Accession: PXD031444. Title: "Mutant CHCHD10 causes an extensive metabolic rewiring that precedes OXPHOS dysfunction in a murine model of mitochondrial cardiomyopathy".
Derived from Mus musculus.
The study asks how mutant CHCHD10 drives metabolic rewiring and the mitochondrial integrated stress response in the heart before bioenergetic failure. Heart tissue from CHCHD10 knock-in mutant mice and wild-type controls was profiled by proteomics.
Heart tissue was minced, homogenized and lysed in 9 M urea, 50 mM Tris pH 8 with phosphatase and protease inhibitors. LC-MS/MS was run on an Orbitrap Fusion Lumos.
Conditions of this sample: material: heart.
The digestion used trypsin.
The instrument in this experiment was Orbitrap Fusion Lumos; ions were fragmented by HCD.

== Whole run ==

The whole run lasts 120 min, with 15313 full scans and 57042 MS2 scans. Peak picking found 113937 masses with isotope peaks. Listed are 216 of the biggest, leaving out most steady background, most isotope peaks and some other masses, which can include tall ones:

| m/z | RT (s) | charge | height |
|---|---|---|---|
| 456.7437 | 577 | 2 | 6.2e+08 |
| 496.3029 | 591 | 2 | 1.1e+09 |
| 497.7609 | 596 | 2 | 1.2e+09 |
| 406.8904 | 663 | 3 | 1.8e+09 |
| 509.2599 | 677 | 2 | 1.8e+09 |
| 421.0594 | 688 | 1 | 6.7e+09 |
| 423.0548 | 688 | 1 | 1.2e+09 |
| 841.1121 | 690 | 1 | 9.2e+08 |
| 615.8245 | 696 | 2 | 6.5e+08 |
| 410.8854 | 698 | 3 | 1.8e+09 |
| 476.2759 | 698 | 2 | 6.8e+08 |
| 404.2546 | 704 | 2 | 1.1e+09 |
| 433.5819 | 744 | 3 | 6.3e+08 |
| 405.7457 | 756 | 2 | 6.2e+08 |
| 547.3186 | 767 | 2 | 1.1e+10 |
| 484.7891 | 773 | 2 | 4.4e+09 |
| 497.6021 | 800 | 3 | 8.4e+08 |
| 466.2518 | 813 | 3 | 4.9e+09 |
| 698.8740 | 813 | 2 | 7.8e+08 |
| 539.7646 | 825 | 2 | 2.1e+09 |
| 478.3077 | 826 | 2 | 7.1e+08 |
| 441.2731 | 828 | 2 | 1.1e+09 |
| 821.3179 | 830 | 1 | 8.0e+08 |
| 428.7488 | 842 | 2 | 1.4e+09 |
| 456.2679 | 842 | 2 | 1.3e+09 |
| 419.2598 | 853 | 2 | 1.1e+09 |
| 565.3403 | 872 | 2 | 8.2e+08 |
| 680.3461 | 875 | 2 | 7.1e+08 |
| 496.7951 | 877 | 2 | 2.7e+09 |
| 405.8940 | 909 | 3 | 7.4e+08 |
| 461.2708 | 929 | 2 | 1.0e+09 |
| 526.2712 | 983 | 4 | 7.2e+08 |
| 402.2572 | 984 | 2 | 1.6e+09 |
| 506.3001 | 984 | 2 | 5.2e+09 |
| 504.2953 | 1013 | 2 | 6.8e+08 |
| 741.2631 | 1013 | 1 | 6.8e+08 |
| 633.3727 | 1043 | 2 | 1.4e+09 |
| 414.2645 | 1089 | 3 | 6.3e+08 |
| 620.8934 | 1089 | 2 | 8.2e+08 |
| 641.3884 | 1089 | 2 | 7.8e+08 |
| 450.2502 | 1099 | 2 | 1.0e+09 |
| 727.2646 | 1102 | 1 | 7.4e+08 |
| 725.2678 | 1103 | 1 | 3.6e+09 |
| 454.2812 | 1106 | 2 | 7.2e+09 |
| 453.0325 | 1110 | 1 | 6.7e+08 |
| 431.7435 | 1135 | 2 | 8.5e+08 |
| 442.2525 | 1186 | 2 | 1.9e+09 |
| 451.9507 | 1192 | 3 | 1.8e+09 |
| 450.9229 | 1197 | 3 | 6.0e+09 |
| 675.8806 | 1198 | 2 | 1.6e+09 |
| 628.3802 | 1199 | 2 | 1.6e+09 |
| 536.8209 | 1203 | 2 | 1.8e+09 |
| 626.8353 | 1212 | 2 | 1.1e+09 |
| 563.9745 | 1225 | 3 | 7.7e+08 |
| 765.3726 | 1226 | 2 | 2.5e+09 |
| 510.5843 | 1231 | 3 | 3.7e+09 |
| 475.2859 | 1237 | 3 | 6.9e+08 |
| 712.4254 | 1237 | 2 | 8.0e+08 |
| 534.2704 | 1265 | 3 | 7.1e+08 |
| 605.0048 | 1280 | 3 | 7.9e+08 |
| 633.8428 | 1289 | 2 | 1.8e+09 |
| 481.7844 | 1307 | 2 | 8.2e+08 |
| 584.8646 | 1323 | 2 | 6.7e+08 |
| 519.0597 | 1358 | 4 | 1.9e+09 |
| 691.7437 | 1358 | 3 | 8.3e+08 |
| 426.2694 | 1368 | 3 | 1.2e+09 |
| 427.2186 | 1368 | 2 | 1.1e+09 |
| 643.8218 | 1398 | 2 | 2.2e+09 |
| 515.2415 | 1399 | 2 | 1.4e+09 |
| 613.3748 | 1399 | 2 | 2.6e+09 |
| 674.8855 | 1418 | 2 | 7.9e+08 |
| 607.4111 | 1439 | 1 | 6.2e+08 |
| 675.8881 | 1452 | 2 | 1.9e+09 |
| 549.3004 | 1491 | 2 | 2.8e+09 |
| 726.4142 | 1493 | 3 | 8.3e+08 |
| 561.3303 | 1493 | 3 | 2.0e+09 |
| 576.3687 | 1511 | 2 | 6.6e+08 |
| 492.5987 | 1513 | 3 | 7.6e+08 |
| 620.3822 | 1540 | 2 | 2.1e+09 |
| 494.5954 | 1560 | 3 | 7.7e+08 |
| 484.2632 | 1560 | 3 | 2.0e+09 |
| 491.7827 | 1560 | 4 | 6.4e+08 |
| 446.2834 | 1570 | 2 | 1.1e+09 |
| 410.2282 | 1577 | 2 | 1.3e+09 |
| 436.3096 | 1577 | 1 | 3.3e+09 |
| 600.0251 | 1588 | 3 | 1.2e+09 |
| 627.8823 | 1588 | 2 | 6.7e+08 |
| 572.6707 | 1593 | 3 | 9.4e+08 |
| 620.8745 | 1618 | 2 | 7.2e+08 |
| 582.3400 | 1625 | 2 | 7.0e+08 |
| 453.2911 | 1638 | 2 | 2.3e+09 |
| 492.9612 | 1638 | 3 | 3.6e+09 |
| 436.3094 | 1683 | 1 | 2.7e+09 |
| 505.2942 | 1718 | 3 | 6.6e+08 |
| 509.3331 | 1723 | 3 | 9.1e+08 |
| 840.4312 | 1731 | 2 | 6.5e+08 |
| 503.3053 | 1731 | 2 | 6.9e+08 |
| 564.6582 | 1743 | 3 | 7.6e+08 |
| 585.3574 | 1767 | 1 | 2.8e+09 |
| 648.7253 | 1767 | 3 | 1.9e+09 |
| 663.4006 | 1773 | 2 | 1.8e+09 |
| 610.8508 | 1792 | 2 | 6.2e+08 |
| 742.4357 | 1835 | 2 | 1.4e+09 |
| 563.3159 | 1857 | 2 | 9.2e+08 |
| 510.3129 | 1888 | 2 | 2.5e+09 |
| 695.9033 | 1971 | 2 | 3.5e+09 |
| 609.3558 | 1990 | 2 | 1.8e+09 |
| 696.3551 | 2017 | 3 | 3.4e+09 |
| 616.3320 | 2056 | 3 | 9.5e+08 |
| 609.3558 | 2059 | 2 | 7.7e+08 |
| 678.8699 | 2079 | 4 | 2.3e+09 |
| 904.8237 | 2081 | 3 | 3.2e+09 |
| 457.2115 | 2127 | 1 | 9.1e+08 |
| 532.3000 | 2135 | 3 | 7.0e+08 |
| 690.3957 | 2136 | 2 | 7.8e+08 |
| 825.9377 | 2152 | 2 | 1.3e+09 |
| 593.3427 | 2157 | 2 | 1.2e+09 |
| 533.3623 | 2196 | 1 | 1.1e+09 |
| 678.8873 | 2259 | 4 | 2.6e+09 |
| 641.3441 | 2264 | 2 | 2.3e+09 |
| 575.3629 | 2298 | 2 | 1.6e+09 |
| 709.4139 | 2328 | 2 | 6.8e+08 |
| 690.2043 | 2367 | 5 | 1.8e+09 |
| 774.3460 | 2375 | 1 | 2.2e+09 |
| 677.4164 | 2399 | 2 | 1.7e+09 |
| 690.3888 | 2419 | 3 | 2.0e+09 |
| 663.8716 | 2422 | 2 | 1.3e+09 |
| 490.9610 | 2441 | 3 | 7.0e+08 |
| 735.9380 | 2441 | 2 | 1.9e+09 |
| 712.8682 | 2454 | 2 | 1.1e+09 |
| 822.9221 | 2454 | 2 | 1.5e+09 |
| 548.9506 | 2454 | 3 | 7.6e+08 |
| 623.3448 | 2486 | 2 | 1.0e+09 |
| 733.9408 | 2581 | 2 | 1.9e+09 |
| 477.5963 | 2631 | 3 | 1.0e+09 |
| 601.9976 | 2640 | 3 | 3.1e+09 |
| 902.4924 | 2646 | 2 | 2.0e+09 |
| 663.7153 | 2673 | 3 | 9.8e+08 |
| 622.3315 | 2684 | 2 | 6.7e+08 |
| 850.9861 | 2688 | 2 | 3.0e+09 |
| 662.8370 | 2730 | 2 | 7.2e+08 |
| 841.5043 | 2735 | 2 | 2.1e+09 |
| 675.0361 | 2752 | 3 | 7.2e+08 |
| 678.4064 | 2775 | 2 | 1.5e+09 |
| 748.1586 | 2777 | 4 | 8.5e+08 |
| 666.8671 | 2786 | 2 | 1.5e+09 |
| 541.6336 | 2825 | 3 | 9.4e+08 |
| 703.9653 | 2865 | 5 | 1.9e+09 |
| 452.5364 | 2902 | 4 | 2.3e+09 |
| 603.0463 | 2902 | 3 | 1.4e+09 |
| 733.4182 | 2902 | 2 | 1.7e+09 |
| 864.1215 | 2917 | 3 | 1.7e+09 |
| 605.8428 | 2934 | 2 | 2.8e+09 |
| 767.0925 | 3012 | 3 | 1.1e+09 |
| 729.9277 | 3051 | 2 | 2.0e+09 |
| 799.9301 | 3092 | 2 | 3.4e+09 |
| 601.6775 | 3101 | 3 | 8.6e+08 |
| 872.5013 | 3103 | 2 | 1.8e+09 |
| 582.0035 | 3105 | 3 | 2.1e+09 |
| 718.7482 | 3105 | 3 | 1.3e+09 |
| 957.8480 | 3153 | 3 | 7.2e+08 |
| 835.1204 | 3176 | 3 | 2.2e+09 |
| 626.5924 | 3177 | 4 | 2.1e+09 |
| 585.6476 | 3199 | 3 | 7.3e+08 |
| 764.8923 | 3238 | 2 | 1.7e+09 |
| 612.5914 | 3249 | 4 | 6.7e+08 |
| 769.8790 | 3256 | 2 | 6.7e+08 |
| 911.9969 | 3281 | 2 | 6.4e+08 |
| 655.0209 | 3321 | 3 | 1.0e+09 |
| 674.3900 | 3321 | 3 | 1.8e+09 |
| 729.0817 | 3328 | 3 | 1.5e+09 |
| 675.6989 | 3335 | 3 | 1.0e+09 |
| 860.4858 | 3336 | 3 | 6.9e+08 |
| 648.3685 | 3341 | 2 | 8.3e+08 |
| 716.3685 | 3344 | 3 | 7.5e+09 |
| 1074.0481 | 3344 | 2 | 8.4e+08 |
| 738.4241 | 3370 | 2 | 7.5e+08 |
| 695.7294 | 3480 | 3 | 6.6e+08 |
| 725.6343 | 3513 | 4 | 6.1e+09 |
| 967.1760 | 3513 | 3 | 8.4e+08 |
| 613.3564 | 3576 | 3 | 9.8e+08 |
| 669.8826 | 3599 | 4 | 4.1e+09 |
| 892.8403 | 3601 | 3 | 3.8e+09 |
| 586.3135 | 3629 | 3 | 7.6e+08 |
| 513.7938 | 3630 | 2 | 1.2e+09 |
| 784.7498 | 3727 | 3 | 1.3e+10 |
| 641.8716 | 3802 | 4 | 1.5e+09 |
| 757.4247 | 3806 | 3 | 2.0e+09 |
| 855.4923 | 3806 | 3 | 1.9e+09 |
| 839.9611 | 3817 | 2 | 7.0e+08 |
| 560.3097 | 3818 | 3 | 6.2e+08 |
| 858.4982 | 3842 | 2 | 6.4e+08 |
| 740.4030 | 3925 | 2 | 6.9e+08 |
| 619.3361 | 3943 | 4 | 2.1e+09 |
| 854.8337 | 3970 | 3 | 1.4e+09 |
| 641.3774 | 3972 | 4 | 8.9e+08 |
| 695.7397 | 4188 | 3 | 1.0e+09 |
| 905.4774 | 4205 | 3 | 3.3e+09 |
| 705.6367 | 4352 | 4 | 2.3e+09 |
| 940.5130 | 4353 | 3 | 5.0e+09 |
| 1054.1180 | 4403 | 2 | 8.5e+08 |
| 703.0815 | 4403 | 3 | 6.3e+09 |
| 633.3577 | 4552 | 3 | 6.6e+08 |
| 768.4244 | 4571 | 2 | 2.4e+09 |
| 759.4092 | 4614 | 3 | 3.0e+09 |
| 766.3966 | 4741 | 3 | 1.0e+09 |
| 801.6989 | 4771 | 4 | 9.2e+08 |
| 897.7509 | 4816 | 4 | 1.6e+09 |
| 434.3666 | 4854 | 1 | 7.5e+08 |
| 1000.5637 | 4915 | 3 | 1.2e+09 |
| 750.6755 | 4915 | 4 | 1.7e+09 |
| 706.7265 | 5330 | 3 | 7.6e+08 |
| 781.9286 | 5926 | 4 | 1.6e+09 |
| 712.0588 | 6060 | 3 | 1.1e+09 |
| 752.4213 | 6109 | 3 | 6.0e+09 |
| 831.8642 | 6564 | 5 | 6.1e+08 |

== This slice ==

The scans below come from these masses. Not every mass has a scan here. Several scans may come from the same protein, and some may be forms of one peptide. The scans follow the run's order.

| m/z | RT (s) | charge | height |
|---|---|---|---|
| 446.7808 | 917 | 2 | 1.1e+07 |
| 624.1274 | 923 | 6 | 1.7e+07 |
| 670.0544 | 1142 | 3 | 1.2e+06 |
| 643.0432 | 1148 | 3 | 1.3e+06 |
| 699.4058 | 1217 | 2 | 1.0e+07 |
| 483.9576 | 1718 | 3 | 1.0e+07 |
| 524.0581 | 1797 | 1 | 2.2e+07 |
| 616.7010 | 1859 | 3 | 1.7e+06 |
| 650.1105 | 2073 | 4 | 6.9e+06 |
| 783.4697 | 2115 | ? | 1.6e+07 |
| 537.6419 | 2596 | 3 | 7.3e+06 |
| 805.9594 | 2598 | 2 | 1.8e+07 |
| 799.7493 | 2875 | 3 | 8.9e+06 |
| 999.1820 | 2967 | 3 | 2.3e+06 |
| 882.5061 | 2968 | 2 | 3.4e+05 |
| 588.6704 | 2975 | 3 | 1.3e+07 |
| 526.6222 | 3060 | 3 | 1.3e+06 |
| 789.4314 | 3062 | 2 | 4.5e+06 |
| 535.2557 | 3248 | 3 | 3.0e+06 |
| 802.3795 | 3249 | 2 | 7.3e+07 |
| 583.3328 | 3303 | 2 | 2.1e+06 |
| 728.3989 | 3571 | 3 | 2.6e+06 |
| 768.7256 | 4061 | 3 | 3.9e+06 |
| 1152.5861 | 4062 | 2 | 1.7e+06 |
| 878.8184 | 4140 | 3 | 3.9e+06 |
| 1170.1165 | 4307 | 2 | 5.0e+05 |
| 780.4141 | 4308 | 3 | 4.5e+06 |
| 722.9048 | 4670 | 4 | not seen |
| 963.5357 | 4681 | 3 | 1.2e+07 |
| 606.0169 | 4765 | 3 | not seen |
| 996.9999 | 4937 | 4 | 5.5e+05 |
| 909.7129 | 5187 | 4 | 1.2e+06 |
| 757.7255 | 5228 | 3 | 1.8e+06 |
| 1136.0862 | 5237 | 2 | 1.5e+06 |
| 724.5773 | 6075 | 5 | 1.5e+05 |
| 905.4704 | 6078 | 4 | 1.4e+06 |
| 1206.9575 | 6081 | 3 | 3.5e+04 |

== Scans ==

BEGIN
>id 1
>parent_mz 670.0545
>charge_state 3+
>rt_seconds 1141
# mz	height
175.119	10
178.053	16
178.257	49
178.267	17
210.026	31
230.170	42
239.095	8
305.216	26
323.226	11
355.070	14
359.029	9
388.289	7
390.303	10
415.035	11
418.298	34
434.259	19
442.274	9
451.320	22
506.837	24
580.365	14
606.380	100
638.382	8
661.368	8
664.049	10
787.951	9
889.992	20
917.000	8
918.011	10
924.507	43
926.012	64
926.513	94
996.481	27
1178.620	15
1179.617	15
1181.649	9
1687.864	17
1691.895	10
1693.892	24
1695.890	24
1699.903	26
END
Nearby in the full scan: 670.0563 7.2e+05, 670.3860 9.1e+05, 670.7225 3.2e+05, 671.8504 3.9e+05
Labelled peaks:
451.320	y1
580.365	y2
506.837	y3(2+)
787.951	y9(2+)
434.259	b1
996.481	b7
664.049	precursor-H2O(3+)
305.216	tag ion
Top hit: (+304.21)-ESSTTADK(+304.21)EK(+304.21) (60%)

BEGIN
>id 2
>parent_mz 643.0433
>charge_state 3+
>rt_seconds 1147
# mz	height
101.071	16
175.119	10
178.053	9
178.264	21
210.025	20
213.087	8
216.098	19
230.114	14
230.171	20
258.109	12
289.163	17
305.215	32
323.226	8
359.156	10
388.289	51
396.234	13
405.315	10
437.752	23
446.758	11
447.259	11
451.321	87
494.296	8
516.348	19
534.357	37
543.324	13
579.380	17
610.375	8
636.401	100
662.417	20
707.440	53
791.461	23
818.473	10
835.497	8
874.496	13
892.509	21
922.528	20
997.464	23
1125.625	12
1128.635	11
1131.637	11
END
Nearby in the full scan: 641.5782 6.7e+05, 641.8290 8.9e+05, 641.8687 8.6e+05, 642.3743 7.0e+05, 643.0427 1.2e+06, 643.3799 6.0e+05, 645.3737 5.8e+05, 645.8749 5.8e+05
Labelled peaks:
451.321	y1
579.380	y2
636.401	y3
707.440	y4
835.497	y5
922.528	y6
534.357	b2
662.417	b3
791.461	b4
396.234	b4(2+)
892.509	b5
446.758	b5(2+)
818.473	y5-NH3
516.348	b2-H2O
874.496	b5-H2O
437.752	b5-H2O(2+)
494.296	b6-H2O(2+)
405.315	a1
216.098	int SQ
230.114	int TQ
258.109	int QE
359.156	int TQE
101.071	Q immonium
305.215	tag ion
447.259	b5(2+) isotope
Top hit: K(+304.21)TQETLSQAGQK(+304.21) (98%)

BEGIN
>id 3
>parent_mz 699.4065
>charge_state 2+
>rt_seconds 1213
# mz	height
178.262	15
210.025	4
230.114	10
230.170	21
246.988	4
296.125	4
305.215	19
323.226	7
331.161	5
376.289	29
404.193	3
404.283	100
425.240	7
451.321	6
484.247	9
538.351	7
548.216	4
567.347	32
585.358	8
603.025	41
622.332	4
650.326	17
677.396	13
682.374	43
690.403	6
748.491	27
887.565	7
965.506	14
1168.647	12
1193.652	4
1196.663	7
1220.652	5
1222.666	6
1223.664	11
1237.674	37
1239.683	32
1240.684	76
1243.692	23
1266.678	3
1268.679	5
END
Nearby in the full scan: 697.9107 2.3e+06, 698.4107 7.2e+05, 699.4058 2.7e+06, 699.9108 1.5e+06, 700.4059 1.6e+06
Labelled peaks:
451.321	y1
538.351	y2
748.491	y4
230.114	b2
331.161	b3
650.326	b5
887.565	y5-NH3
622.332	a5
690.403	precursor-H2O(2+)
305.215	tag ion
Top hit: TQTYRPLSK(+304.21) (80%)

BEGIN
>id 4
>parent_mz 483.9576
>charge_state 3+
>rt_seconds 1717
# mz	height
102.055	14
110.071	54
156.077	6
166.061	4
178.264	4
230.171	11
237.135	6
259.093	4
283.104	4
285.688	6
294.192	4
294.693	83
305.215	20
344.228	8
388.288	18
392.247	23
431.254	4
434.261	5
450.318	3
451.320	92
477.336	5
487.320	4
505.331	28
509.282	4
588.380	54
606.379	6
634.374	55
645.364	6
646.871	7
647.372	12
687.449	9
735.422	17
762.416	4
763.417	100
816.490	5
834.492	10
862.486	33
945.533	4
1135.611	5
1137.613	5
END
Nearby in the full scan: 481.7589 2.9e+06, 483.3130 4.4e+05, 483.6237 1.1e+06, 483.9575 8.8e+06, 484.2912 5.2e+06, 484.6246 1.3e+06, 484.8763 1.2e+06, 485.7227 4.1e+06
Labelled peaks:
451.320	y1
588.380	y2
294.693	y2(2+)
687.449	y3
344.228	y3(2+)
816.490	y4
945.533	y5
392.247	b1
505.331	b2
634.374	b3
763.417	b4
862.486	b5
487.320	b2-H2O
477.336	a2
606.379	a3
735.422	a4
834.492	a5
237.135	int VH
259.093	int EE
102.055	E immonium
110.071	H immonium
305.215	tag ion
Top hit: (+304.21)-SIEEVHK(+304.21) (99%)

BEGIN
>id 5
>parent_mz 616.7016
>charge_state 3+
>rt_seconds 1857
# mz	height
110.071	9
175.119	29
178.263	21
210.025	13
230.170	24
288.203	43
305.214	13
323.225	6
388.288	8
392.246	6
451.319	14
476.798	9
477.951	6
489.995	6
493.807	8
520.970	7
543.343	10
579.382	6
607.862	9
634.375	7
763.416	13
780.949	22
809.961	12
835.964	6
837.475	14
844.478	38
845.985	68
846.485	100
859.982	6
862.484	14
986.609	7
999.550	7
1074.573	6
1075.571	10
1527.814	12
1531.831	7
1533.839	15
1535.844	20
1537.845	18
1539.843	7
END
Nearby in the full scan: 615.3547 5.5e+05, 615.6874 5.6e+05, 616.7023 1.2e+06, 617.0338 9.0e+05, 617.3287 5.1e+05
Compared with scan 4, the neutral mass is about 398.23 Da heavier. The peaks in common include that scan's b1, b3, b4 and b5. Moved by the same mass, divided by the ion's charge: that scan's y2 to 986.609 (y5 here), y2(2+) to 493.807 (y5(2+) here), y3(2+) to 543.343 (y6(2+) here).
Labelled peaks:
175.119	y1
288.203	y2
986.609	y5
493.807	y5(2+)
543.343	y6(2+)
607.862	y7(2+)
392.246	b1
634.375	b3
763.416	b4
862.484	b5
999.550	b6
780.949	b8(2+)
844.478	b5-H2O
110.071	H immonium
305.214	tag ion
Top hit: (+304.21)-SIEEVHK(+304.21)EIR (99%)

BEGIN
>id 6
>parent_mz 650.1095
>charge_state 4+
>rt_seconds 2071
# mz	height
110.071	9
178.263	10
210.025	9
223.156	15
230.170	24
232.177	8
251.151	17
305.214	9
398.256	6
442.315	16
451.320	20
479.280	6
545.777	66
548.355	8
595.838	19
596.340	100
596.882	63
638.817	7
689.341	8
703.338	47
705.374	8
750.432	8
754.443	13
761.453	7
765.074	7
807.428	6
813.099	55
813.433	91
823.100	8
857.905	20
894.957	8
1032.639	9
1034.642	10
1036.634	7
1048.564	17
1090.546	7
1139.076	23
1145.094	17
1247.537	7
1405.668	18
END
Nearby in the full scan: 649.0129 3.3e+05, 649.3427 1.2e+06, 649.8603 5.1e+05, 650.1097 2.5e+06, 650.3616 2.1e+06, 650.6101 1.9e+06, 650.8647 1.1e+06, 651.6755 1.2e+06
Labelled peaks:
451.320	y1
442.315	y2(2+)
548.355	y4(2+)
596.882	y5(2+)
398.256	y5(3+)
754.443	y7(2+)
479.280	b2
705.374	b4
1090.546	b7
545.777	b7(2+)
638.817	b8(2+)
1405.668	b9
703.338	b9(2+)
857.905	b12(2+)
305.214	tag ion
Top hit: (+304.21)-SSPERNDWEPPDK(+304.21)K(+304.21) (99%)

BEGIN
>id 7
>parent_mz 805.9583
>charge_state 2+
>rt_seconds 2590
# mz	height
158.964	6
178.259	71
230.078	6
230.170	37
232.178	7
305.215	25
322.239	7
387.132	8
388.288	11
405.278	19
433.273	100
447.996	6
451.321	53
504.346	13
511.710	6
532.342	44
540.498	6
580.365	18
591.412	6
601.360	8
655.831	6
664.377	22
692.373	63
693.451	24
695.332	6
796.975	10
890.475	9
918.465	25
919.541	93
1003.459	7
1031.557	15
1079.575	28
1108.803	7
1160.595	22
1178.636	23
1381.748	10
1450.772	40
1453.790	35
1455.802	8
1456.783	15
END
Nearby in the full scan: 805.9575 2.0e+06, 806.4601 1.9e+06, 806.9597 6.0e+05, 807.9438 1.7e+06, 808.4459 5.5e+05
Labelled peaks:
451.321	y1
580.365	y2
693.451	y3
919.541	y5
1079.575	y6
1178.636	y7
433.273	b1
532.342	b2
692.373	b3
918.465	b5
1031.557	b6
1160.595	b7
405.278	a1
504.346	a2
664.377	a3
890.475	a5
387.132	int C(+57.02)PE
305.215	tag ion
Top hit: (+304.21)-QVC(+57.02)PELEK(+304.21) (99%)

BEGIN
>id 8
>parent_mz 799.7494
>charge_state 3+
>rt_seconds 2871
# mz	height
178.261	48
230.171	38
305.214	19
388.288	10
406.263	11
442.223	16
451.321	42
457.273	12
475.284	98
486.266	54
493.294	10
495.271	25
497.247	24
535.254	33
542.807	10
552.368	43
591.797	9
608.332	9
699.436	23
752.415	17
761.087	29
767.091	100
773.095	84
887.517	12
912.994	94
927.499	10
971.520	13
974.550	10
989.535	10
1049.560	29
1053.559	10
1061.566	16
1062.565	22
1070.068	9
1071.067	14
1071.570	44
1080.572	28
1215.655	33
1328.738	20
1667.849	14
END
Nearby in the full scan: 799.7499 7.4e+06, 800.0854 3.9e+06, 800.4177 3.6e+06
Labelled peaks:
451.321	y1
552.368	y2
699.436	y3
887.517	y5
974.550	y6
1215.655	y9
608.332	y9(2+)
1328.738	y10
912.994	y15(2+)
406.263	b1
442.223	b5(2+)
535.254	b7(2+)
591.797	b8(2+)
475.284	b2-H3PO4
971.520	b7-H3PO4
486.266	b7-H3PO4(2+)
542.807	b8-H3PO4(2+)
767.091	precursor-H3PO4(3+)
497.247	int PGRAD
305.214	tag ion
Top hit: (+304.21)-TS(+79.97)PGRADLPGSSSTFTK(+304.21) (99%)

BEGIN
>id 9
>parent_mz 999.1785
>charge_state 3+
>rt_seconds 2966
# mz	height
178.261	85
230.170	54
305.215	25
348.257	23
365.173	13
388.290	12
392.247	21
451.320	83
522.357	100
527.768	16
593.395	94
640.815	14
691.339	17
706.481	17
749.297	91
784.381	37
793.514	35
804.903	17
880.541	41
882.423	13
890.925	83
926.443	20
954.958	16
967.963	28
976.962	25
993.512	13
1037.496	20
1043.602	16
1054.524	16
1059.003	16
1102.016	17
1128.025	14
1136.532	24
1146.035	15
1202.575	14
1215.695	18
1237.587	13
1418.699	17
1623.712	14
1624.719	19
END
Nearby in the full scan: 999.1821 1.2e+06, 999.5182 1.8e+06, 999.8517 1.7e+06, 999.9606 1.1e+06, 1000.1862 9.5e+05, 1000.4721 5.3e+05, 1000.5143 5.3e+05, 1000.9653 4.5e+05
Labelled peaks:
451.320	y1
522.357	y2
593.395	y3
706.481	y4
793.514	y5
880.541	y6
1043.602	y7
1215.695	y9
392.247	b1
784.381	b4
1054.524	b6
527.768	b6(2+)
640.815	b8(2+)
691.339	b9(2+)
804.903	b11(2+)
890.925	b13(2+)
926.443	b14(2+)
976.962	b15(2+)
1102.016	b17(2+)
1237.587	b20(2+)
1037.496	b6-NH3
967.963	b15-H2O(2+)
1136.532	b18-H2O(2+)
993.512	precursor-NH3(3+)
305.215	tag ion
Top hit: (+304.21)-SYNDRNPETLNGDATYSSLAAK(+304.21) (99%)

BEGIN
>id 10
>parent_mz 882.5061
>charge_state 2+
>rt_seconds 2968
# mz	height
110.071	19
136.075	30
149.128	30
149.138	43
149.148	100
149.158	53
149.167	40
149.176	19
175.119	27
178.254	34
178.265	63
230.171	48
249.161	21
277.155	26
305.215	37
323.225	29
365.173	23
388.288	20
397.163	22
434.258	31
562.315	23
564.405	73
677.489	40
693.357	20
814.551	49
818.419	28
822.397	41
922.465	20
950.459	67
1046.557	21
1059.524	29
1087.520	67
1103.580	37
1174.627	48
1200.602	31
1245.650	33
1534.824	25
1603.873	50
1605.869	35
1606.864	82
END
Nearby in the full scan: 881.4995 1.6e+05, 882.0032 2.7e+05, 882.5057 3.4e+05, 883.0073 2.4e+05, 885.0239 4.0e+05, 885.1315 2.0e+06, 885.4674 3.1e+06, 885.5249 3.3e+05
Labelled peaks:
564.405	y2
677.489	y3
814.551	y4
434.258	b1
562.315	b2
693.357	b3
822.397	b4
950.459	b5
1087.520	b6
1200.602	b7
922.465	a5
1059.524	a6
110.071	H immonium
305.215	tag ion
Top hit: (+304.21)-EQMEQHLK(+304.21)L (99%)

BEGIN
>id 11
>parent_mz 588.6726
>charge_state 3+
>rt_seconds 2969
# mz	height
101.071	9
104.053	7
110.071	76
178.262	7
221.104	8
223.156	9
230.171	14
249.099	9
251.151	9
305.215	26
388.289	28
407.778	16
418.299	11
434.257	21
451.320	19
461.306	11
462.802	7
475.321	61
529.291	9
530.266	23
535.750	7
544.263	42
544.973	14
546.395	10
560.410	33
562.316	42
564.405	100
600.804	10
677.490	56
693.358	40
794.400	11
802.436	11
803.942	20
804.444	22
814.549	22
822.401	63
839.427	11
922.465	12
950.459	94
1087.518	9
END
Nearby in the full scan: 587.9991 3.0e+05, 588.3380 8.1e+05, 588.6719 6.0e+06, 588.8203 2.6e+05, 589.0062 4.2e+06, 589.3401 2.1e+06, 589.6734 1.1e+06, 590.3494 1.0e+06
The same neutral mass as scan 10, at another charge and at about the same time. Recurring here: scan 10's b2, b3, b4, b5, b6, y2, y3 and y4.
Labelled peaks:
564.405	y2
677.490	y3
814.549	y4
407.778	y4(2+)
434.257	b1
562.316	b2
693.358	b3
822.401	b4
950.459	b5
1087.518	b6
544.263	b6(2+)
600.804	b7(2+)
546.395	y2-H2O
535.750	b6-NH3(2+)
794.400	a4
922.465	a5
223.156	int HL-CO
251.151	int HL
101.071	Q immonium
104.053	M immonium
110.071	H immonium
305.215	tag ion
Top hit: (+304.21)-EQMEQHLK(+304.21)L (99%)

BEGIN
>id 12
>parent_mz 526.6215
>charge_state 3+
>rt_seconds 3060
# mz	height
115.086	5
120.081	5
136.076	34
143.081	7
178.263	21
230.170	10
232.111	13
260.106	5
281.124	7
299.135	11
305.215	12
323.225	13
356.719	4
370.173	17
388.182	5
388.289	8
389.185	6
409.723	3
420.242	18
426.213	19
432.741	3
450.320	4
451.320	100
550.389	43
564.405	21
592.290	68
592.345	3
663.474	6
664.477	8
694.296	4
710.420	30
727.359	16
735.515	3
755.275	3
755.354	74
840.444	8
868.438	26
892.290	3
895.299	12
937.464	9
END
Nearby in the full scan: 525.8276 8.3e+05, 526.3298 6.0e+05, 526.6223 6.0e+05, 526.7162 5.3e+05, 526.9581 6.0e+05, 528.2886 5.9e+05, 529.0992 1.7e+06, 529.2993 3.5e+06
Labelled peaks:
451.320	y1
550.389	y2
710.420	y3
420.242	b1
592.290	b3
755.354	b4
868.438	b5
727.359	a4
840.444	a5
232.111	int C(+57.02)V-CO
260.106	int C(+57.02)V
136.076	Y immonium
305.215	tag ion
Top hit: (+304.21)-N(+0.98)GDYLC(+57.02)VK(+304.21) (99%)

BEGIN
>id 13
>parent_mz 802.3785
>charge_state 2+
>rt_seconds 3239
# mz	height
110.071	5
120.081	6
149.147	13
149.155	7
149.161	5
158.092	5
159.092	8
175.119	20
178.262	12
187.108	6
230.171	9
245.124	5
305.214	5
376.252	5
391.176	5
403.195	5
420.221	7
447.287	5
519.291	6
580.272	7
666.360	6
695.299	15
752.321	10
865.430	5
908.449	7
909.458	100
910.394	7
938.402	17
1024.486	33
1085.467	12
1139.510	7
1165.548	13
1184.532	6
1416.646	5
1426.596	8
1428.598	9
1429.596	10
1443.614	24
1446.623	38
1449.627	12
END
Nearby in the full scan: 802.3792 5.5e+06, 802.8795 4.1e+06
Labelled peaks:
175.119	y1
420.221	y4
519.291	y5
666.360	y6
909.458	y8
1024.486	y9
1139.510	y10
580.272	b2
695.299	b3
752.321	b4
938.402	b5
1085.467	b6
1184.532	b7
158.092	y1-NH3
245.124	y2-NH3
403.195	y4-NH3
391.176	int GWF
120.081	F immonium
159.092	W immonium
305.214	tag ion
Top hit: (+304.21)-C(+57.02)DDGWFVGTSR (99%)

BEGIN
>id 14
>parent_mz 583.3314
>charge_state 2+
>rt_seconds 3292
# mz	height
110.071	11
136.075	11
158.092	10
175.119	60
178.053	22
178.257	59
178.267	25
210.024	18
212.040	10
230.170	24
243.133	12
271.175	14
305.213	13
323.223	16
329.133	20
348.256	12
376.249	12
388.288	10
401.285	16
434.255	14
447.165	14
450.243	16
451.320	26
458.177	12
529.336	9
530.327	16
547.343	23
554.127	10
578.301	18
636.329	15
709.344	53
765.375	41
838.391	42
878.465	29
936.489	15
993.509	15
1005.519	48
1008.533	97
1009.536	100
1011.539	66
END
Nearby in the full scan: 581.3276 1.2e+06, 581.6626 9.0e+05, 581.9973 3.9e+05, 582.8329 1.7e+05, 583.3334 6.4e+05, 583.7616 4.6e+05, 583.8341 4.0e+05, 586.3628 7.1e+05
Labelled peaks:
175.119	y1
401.285	y3
530.327	y4
376.249	b1
636.329	b3
765.375	b4
878.465	b5
158.092	y1-NH3
271.175	y2-NH3
348.256	a1
305.213	tag ion
Top hit: (+304.21)-AMEELLR (50%); or (+304.21)-AMEEILR (50%)
Leucine and isoleucine cannot be told apart here.

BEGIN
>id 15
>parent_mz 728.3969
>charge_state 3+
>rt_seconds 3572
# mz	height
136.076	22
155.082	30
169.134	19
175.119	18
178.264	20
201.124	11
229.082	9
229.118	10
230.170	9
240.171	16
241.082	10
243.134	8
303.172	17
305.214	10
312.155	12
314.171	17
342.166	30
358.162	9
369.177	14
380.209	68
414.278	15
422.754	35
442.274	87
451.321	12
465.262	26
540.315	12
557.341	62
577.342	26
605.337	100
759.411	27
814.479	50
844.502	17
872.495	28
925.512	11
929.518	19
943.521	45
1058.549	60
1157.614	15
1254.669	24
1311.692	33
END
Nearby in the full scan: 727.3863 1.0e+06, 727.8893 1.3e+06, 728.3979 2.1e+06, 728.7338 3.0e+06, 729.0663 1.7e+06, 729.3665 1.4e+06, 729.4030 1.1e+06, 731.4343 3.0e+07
Labelled peaks:
175.119	y1
557.341	y5
814.479	y8
943.521	y9
1058.549	y10
1157.614	y11
1254.669	y12
1311.692	y13
442.274	b1
605.337	b2
303.172	b2(2+)
759.411	b4
380.209	b4(2+)
872.495	b5
929.518	b6
465.262	b6(2+)
540.315	y5-NH3
925.512	y9-H2O
414.278	a1
577.342	a2
844.502	a5
155.082	int PG
312.155	int PVD
369.177	int GPVD
136.076	Y immonium
305.214	tag ion
Top hit: (+304.21)-HYPGIGPVDESGIPTAIR (99%)

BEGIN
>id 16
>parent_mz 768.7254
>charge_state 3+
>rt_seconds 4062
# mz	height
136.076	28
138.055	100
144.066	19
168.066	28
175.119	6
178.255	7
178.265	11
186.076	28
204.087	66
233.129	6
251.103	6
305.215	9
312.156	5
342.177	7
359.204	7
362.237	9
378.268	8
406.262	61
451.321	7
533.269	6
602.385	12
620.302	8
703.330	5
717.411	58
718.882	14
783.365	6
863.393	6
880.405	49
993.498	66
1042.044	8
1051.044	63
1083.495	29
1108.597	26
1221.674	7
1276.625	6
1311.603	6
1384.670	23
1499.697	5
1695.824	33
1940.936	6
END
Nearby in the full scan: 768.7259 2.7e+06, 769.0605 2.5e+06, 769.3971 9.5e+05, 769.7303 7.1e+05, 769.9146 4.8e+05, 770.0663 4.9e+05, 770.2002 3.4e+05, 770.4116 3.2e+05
Labelled peaks:
175.119	y1
359.204	y3
533.269	y5
620.302	y6
783.365	y7
993.498	y9
1384.670	y12
1499.697	y13
1695.824	y15
406.262	b1
602.385	b3
717.411	b4
1108.597	b7
1221.674	b8
342.177	y3-NH3
863.393	y8-NH3
378.268	a1
138.055	HexNAc fragment oxonium
144.066	HexNAc fragment oxonium
168.066	HexNAc-2H2O oxonium
186.076	HexNAc-H2O oxonium
204.087	HexNAc oxonium
1051.044	Y0(2+)
251.103	int YS
312.156	int PVD
703.330	int PVDYID
136.076	Y immonium
305.215	tag ion
Top hit: (+304.21)-TPVDYIDLPYSSSPSR plus O-linked sugar of composition HexNAc1 (+203.079 Da), site not determined (90%)

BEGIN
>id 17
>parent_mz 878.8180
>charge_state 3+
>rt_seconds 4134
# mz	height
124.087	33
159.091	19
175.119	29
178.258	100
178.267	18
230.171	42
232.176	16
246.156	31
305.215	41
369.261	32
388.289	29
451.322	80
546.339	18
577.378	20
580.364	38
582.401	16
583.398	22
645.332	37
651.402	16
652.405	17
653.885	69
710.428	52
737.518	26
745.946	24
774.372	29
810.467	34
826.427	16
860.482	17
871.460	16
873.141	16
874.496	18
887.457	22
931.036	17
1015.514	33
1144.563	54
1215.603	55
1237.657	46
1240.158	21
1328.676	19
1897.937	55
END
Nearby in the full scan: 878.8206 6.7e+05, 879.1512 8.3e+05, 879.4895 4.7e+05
Labelled peaks:
175.119	y1
246.156	y2
645.332	y6
774.372	y7
887.457	y8
1015.514	y9
1144.563	y10
1215.603	y11
1328.676	y12
1897.937	y17
737.518	b1
369.261	b1(2+)
546.339	b4(2+)
653.885	b6(2+)
710.428	b7(2+)
745.946	b8(2+)
810.467	b9(2+)
874.496	b10(2+)
931.036	b11(2+)
873.141	precursor-NH3(3+)
305.215	tag ion
Top hit: (+304.21)-K(+304.21)PQETNLAEQLEQAAEAR (99%)

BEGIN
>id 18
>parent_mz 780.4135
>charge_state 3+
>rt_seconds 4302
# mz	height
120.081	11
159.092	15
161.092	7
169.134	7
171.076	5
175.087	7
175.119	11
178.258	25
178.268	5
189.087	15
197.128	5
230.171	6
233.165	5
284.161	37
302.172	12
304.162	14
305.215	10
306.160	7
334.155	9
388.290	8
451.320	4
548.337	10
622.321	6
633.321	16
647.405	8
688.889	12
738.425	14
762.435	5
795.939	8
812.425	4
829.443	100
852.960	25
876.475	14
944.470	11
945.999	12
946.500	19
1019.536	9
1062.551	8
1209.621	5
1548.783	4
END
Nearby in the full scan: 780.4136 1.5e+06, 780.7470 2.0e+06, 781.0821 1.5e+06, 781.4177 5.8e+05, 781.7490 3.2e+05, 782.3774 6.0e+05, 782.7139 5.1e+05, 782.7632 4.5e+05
Labelled peaks:
175.119	y1
304.162	y2
633.321	y5
829.443	y7
944.470	y8
688.889	y9(2+)
738.425	y10(2+)
795.939	y11(2+)
852.960	y12(2+)
945.999	y13(2+)
1019.536	y14(2+)
189.087	b2
302.172	b3
171.076	b2-H2O
284.161	b3-H2O
161.092	a2
169.134	int PV-CO
197.128	int PV
306.160	int FW-CO
334.155	int FW
548.337	int K(+304.21)D
647.405	int DVK(+304.21)
762.435	int DVK(+304.21)D
120.081	F immonium
159.092	W immonium
305.215	tag ion
946.500	y13(2+) isotope
Top hit: TSIFWNDVK(+304.21)DPVSIEER (99%)

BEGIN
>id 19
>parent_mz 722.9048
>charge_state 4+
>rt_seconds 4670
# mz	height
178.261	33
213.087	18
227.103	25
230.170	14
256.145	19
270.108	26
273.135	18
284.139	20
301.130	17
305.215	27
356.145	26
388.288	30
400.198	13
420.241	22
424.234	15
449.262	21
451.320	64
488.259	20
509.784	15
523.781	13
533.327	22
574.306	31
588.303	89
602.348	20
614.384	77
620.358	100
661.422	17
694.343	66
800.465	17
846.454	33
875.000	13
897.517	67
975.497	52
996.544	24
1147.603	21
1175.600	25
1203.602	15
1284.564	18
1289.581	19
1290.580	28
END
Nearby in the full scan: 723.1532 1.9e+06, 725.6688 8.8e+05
Labelled peaks:
451.320	y1
614.384	y2
800.465	y3
897.517	y4
449.262	y4(2+)
420.241	b1
533.327	b2
620.358	b3
846.454	b5
975.497	b6
1203.602	b8
875.000	b10(2+)
996.544	b12(2+)
602.348	b3-H2O
227.103	int PE
256.145	int PW-CO
284.139	int PW
356.145	int PEE
661.422	int DLK(+304.21)
305.215	tag ion
Top hit: (+304.21)-DISPEEIDLK(+304.21)NEPWYK(+304.21) (99%)

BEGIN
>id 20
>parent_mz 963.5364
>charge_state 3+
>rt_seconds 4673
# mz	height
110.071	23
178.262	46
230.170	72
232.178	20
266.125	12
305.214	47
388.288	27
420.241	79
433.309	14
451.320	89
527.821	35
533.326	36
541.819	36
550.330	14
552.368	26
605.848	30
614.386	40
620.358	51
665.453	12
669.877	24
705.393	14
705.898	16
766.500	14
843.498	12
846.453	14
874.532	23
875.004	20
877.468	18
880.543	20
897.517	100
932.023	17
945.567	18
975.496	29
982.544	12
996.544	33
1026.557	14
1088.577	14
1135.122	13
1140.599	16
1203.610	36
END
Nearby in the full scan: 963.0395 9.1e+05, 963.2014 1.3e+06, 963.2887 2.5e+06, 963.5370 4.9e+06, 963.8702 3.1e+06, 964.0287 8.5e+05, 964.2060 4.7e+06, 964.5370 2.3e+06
Same neutral mass as scan 19, in a different charge state and at about the same time. Recurring here: that scan's b5, b6, b8, b10(2+), b12(2+), y1, y2 and y4.
Labelled peaks:
451.320	y1
614.386	y2
897.517	y4
1026.557	y5
1140.599	y6
843.498	y8(2+)
1135.122	y13(2+)
420.241	b1
533.326	b2
620.358	b3
846.453	b5
975.496	b6
1088.577	b7
1203.610	b8
875.004	b10(2+)
932.023	b11(2+)
996.544	b12(2+)
433.309	y1-H2O
305.214	tag ion
Top hit: (+304.21)-DISPEEIDLK(+304.21)NEPWYK(+304.21) (99%)

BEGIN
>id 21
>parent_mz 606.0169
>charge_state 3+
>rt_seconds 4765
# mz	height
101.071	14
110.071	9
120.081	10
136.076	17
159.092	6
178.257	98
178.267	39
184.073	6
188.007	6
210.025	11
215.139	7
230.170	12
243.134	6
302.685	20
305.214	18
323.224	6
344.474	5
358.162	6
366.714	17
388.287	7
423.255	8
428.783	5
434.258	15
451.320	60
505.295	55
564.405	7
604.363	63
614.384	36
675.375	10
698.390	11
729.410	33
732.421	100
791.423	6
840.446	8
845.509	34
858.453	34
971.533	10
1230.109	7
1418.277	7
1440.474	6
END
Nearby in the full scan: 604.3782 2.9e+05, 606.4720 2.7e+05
Labelled peaks:
451.320	y1
614.384	y2
729.410	y3
858.453	y4
971.533	y5
434.258	b1
505.295	b2
604.363	b3
732.421	b4
845.509	b5
840.446	y4-H2O
215.139	int LE-CO
243.134	int LE
358.162	int LED
101.071	Q immonium
136.076	Y immonium
305.214	tag ion
Top hit: (+304.21)-EAVQLLEDYK(+304.21) (99%)

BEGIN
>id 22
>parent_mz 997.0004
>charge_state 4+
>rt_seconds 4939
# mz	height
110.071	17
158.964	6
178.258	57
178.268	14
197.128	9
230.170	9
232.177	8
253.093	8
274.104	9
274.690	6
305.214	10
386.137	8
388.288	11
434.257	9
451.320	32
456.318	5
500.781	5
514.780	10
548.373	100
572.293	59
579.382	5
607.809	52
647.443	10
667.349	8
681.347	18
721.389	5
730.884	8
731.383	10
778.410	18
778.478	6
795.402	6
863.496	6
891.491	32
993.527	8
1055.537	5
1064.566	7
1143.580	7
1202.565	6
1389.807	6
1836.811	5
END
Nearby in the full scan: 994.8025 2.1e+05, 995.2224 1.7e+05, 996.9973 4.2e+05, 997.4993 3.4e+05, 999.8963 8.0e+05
Labelled peaks:
451.320	y1
548.373	y2
274.690	y2(2+)
647.443	y3
778.478	y4
434.257	b1
721.389	b3
778.410	b4
891.491	b5
514.780	b6(2+)
1143.580	b7
572.293	b7(2+)
607.809	b8(2+)
681.347	b9(2+)
730.884	b10(2+)
795.402	b11(2+)
863.496	a5
197.128	int VP
253.093	int HD
110.071	H immonium
305.214	tag ion
731.383	b10(2+) isotope
Top hit: (+304.21)-EWTGLHDAFVETEDFK(+304.21)GSDDGC(+57.02)TMVPK(+304.21) with an M+1 precursor (99%)

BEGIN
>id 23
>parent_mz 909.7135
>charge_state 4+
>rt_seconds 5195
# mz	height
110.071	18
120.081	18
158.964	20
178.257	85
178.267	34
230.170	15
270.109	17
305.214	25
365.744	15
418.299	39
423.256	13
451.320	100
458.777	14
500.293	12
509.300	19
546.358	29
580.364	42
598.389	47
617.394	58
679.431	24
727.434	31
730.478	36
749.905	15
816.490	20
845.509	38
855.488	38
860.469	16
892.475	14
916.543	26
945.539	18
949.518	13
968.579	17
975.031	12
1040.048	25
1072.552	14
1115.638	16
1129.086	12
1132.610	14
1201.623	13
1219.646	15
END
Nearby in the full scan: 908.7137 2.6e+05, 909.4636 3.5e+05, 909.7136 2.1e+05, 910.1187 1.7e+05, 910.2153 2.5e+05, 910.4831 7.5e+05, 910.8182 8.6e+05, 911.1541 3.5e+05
Labelled peaks:
451.320	y1
580.364	y2
679.431	y3
816.490	y4
945.539	y5
1115.638	y7
749.905	y10(2+)
892.475	y13(2+)
418.299	b1
546.358	b2
617.394	b3
730.478	b4
845.509	b5
916.543	b6
1132.610	b8
1219.646	b9
860.469	y13-CH4SO(2+)
110.071	H immonium
305.214	tag ion
Top hit: (+304.21)-IQAIDATDSC(+57.02)IMDIGLDHM(+15.99)VGLEHVEK(+304.21) with an M+1 precursor (80%); or (+304.21)-IQAIDATDSC(+57.02)IMDIGLDH(+15.99)MVGLEHVEK(+304.21) with an M+1 precursor (10%)
The site of the modification is ambiguous.

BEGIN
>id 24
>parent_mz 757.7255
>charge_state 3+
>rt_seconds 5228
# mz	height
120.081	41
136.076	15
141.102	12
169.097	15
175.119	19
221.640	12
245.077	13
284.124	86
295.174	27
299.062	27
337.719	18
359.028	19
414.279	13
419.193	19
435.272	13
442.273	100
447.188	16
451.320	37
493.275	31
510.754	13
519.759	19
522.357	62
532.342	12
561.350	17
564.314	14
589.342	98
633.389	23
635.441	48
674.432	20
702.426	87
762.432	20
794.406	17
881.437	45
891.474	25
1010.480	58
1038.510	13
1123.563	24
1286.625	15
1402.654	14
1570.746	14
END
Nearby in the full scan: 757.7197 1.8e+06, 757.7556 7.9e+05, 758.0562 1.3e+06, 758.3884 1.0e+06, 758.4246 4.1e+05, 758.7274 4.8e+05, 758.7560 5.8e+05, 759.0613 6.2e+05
Labelled peaks:
175.119	y1
435.272	y3
564.314	y4
794.406	y6
881.437	y7
1010.480	y8
1123.563	y9
1286.625	y10
442.273	b1
221.640	b1(2+)
589.342	b2
295.174	b2(2+)
702.426	b3
493.275	b6(2+)
414.279	a1
561.350	a2
674.432	a3
141.102	int PA-CO
169.097	int PA
284.124	int PAD
447.188	int PADY
120.081	F immonium
136.076	Y immonium
Top hit: (+304.21)-HFIPADYLESTEEFIR (99%)
Probable second peptide in the scan: (+304.21)-NLTEEM(+15.99)AGLDEIIAK(+304.21), charge 3, m/z 757.75; its peaks: y1 451.320, y2 522.357, b2 532.342, b3 633.389, y3 635.441, b4 762.432, b5 891.474, b6 1038.510

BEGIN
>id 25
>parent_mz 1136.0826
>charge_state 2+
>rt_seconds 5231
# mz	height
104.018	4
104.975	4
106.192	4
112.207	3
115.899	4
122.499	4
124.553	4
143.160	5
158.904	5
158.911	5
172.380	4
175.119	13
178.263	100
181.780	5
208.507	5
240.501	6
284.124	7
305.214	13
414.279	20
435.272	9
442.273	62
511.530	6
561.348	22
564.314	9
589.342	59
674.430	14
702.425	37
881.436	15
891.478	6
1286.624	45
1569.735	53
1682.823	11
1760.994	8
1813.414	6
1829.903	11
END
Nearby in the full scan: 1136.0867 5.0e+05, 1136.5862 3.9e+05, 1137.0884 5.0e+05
Same neutral mass as scan 24, at another charge and at about the same time. Recurring here: that scan's b1, b2, b3, y1, y3, y4, y7 and y10.
Labelled peaks:
175.119	y1
435.272	y3
564.314	y4
881.436	y7
1286.624	y10
1569.735	y13
1682.823	y14
1829.903	y15
442.273	b1
589.342	b2
702.425	b3
414.279	a1
561.348	a2
674.430	a3
284.124	int PAD
305.214	tag ion
Top hit: (+304.21)-HFIPADYLESTEEFIR (99%)

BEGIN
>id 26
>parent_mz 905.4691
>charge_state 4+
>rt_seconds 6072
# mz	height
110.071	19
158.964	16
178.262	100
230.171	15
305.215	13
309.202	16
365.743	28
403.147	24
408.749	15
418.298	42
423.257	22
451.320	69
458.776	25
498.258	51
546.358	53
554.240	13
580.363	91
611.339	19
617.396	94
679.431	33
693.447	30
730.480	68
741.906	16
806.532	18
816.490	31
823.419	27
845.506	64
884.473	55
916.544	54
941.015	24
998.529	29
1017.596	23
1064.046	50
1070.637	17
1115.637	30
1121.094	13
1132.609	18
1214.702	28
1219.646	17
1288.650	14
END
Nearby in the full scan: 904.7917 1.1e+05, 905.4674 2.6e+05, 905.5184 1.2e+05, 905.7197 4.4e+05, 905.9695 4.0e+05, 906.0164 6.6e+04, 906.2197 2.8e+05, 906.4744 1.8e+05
Labelled peaks:
451.320	y1
580.363	y2
679.431	y3
816.490	y4
408.749	y4(2+)
1115.637	y7
1214.702	y8
741.906	y10(2+)
884.473	y13(2+)
941.015	y14(2+)
998.529	y15(2+)
1064.046	y16(2+)
418.298	b1
546.358	b2
617.396	b3
730.480	b4
845.506	b5
916.544	b6
1017.596	b7
1132.609	b8
1219.646	b9
403.147	int DATD
110.071	H immonium
305.215	tag ion
Top hit: (+304.21)-IQAIDATDSC(+57.02)IMDIGLDHMVGLEHVEK(+304.21) (99%)

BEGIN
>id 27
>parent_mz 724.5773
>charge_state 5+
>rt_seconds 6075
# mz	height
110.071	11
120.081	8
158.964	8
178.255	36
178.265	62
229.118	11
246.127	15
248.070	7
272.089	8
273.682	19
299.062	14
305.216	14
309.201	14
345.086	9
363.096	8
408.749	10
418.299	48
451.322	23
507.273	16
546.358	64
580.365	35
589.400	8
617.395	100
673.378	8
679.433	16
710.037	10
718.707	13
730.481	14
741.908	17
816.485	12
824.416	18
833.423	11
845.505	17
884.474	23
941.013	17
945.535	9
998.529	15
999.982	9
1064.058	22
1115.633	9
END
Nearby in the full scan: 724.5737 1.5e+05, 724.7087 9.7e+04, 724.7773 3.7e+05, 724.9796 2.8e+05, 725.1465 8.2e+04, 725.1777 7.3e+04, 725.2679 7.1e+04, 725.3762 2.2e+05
Same neutral mass as scan 26, at another charge and at about the same time. Recurring here: that scan's y4, y4(2+), y7, y10(2+), y13(2+), y14(2+), y15(2+) and y16(2+).
Labelled peaks:
451.322	y1
580.365	y2
679.433	y3
816.485	y4
408.749	y4(2+)
945.535	y5
1115.633	y7
673.378	y9(2+)
741.908	y10(2+)
884.474	y13(2+)
941.013	y14(2+)
998.529	y15(2+)
1064.058	y16(2+)
418.299	b1
546.358	b2
617.395	b3
730.481	b4
845.505	b5
589.400	a3
229.118	int ID
248.070	int SC(+57.02)
345.086	int DSC(+57.02)-H2O
363.096	int DSC(+57.02)
110.071	H immonium
305.216	tag ion
Top hit: (+304.21)-IQAIDATDSC(+57.02)IMDIGLDHMVGLEHVEK(+304.21) (99%)

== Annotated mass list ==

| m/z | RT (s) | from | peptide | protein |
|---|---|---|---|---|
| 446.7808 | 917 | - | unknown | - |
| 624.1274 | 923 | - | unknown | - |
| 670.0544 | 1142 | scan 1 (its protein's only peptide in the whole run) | (+304.21)-ESSTTADK(+304.21)EK(+304.21) (uncertain) | Mon2, if the peptide is right (rests on one peptide) |
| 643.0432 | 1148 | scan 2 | K(+304.21)TQETLSQAGQK(+304.21) | Tpd52l2 |
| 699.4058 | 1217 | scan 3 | TQTYRPLSK(+304.21) (uncertain) | Sorbs2, if the peptide is right |
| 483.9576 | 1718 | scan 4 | (+304.21)-SIEEVHK(+304.21) | Dtymk |
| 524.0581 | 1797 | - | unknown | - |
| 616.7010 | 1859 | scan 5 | (+304.21)-SIEEVHK(+304.21)EIR | Dtymk |
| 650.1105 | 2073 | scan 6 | (+304.21)-SSPERNDWEPPDK(+304.21)K(+304.21) | a variant or close relative of Sorbs1 |
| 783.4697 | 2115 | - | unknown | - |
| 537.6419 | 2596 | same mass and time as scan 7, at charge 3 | (+304.21)-QVC(+57.02)PELEK(+304.21) | Acsf2 |
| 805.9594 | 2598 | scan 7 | (+304.21)-QVC(+57.02)PELEK(+304.21) | Acsf2 |
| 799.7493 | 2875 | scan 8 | (+304.21)-TS(+79.97)PGRADLPGSSSTFTK(+304.21) | Sorbs2 |
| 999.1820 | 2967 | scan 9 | (+304.21)-SYNDRNPETLNGDATYSSLAAK(+304.21) | Sorbs2 |
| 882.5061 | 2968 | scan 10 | (+304.21)-EQMEQHLK(+304.21)L | Acsf2 |
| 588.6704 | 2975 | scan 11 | (+304.21)-EQMEQHLK(+304.21)L | Acsf2 |
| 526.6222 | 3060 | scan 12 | (+304.21)-N(+0.98)GDYLC(+57.02)VK(+304.21) | Eif3b |
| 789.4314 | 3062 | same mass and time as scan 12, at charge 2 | (+304.21)-N(+0.98)GDYLC(+57.02)VK(+304.21) | Eif3b |
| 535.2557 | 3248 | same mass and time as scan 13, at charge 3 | (+304.21)-C(+57.02)DDGWFVGTSR | Sorbs2 (or a close relative) |
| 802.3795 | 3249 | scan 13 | (+304.21)-C(+57.02)DDGWFVGTSR | Sorbs2 (or a close relative) |
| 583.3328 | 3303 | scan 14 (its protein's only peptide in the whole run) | (+304.21)-AMEELLR (I or L uncertain) | Cfap58 (or a close relative) (rests on one peptide) |
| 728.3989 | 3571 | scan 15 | (+304.21)-HYPGIGPVDESGIPTAIR | Sorbs2 |
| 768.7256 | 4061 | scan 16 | (+304.21)-TPVDYIDLPYSSSPSR plus O-linked sugar of composition HexNAc1 (+203.079 Da), site not determined | Sorbs1 |
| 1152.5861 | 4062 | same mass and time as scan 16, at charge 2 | (+304.21)-TPVDYIDLPYSSSPSR with O-linked sugar of composition HexNAc1 (+203.079 Da); the site is not settled | Sorbs1 |
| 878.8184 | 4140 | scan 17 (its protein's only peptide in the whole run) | (+304.21)-K(+304.21)PQETNLAEQLEQAAEAR | Usp28 (rests on one peptide) |
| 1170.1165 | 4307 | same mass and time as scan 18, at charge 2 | TSIFWNDVK(+304.21)DPVSIEER | Eif3b |
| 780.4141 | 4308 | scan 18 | TSIFWNDVK(+304.21)DPVSIEER | Eif3b |
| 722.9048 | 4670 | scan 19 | (+304.21)-DISPEEIDLK(+304.21)NEPWYK(+304.21) | Sorbs1 |
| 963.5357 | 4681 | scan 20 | (+304.21)-DISPEEIDLK(+304.21)NEPWYK(+304.21) | Sorbs1 |
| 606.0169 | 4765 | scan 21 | (+304.21)-EAVQLLEDYK(+304.21) | Sfxn5 |
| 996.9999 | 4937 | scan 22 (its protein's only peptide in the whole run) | (+304.21)-EWTGLHDAFVETEDFK(+304.21)GSDDGC(+57.02)TMVPK(+304.21) with an M+1 precursor | Smpd2 (rests on one peptide) |
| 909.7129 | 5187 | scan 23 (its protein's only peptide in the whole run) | (+304.21)-IQAIDATDSC(+57.02)IMDIGLDHM(+15.99)VGLEHVEK(+304.21) with an M+1 precursor (site uncertain) | Dmac2l (rests on one peptide) |
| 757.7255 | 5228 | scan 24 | (+304.21)-HFIPADYLESTEEFIR | Sorbs1 |
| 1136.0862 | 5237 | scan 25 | (+304.21)-HFIPADYLESTEEFIR | Sorbs1 |
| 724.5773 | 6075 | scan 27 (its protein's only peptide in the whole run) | (+304.21)-IQAIDATDSC(+57.02)IMDIGLDHMVGLEHVEK(+304.21) | Dmac2l (rests on one peptide) |
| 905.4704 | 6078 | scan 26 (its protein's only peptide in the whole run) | (+304.21)-IQAIDATDSC(+57.02)IMDIGLDHMVGLEHVEK(+304.21) | Dmac2l (rests on one peptide) |
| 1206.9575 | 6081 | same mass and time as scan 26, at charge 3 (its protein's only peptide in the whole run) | (+304.21)-IQAIDATDSC(+57.02)IMDIGLDHMVGLEHVEK(+304.21) | Dmac2l (rests on one peptide) |

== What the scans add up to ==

- Scans 4 and 5: 2 peptides of Thymidylate kinase (Dtymk, P97930). These scans cover residues 183-192 of its 212 residues.
- Scans 6, 16, 19, 20, 24 and 25: 4 peptides of Sorbin and SH3 domain-containing protein 1 (Sorbs1, Q62417) or of its close relatives.
- Scans 7, 10 and 11: 2 peptides of Medium-chain acyl-CoA ligase ACSF2, mitochondrial (Acsf2, Q8VCW8). These scans cover residues 192-199 and 607-615 of its 615 residues.
- Scans 8, 9, 13 and 15: 4 peptides of Sorbin and SH3 domain-containing protein 2 (Sorbs2, Q3UTJ2). These scans cover residues 47-68, 171-188, 357-373 and 1154-1164 of its 1180 residues. 1 of the peptides could also come from a close relative. Scan 3 may belong here too.
- Scans 12 and 18: 2 peptides of Eukaryotic translation initiation factor 3 subunit B (Eif3b, Q8JZQ9). These scans cover residues 305-321 and 511-518 of its 803 residues.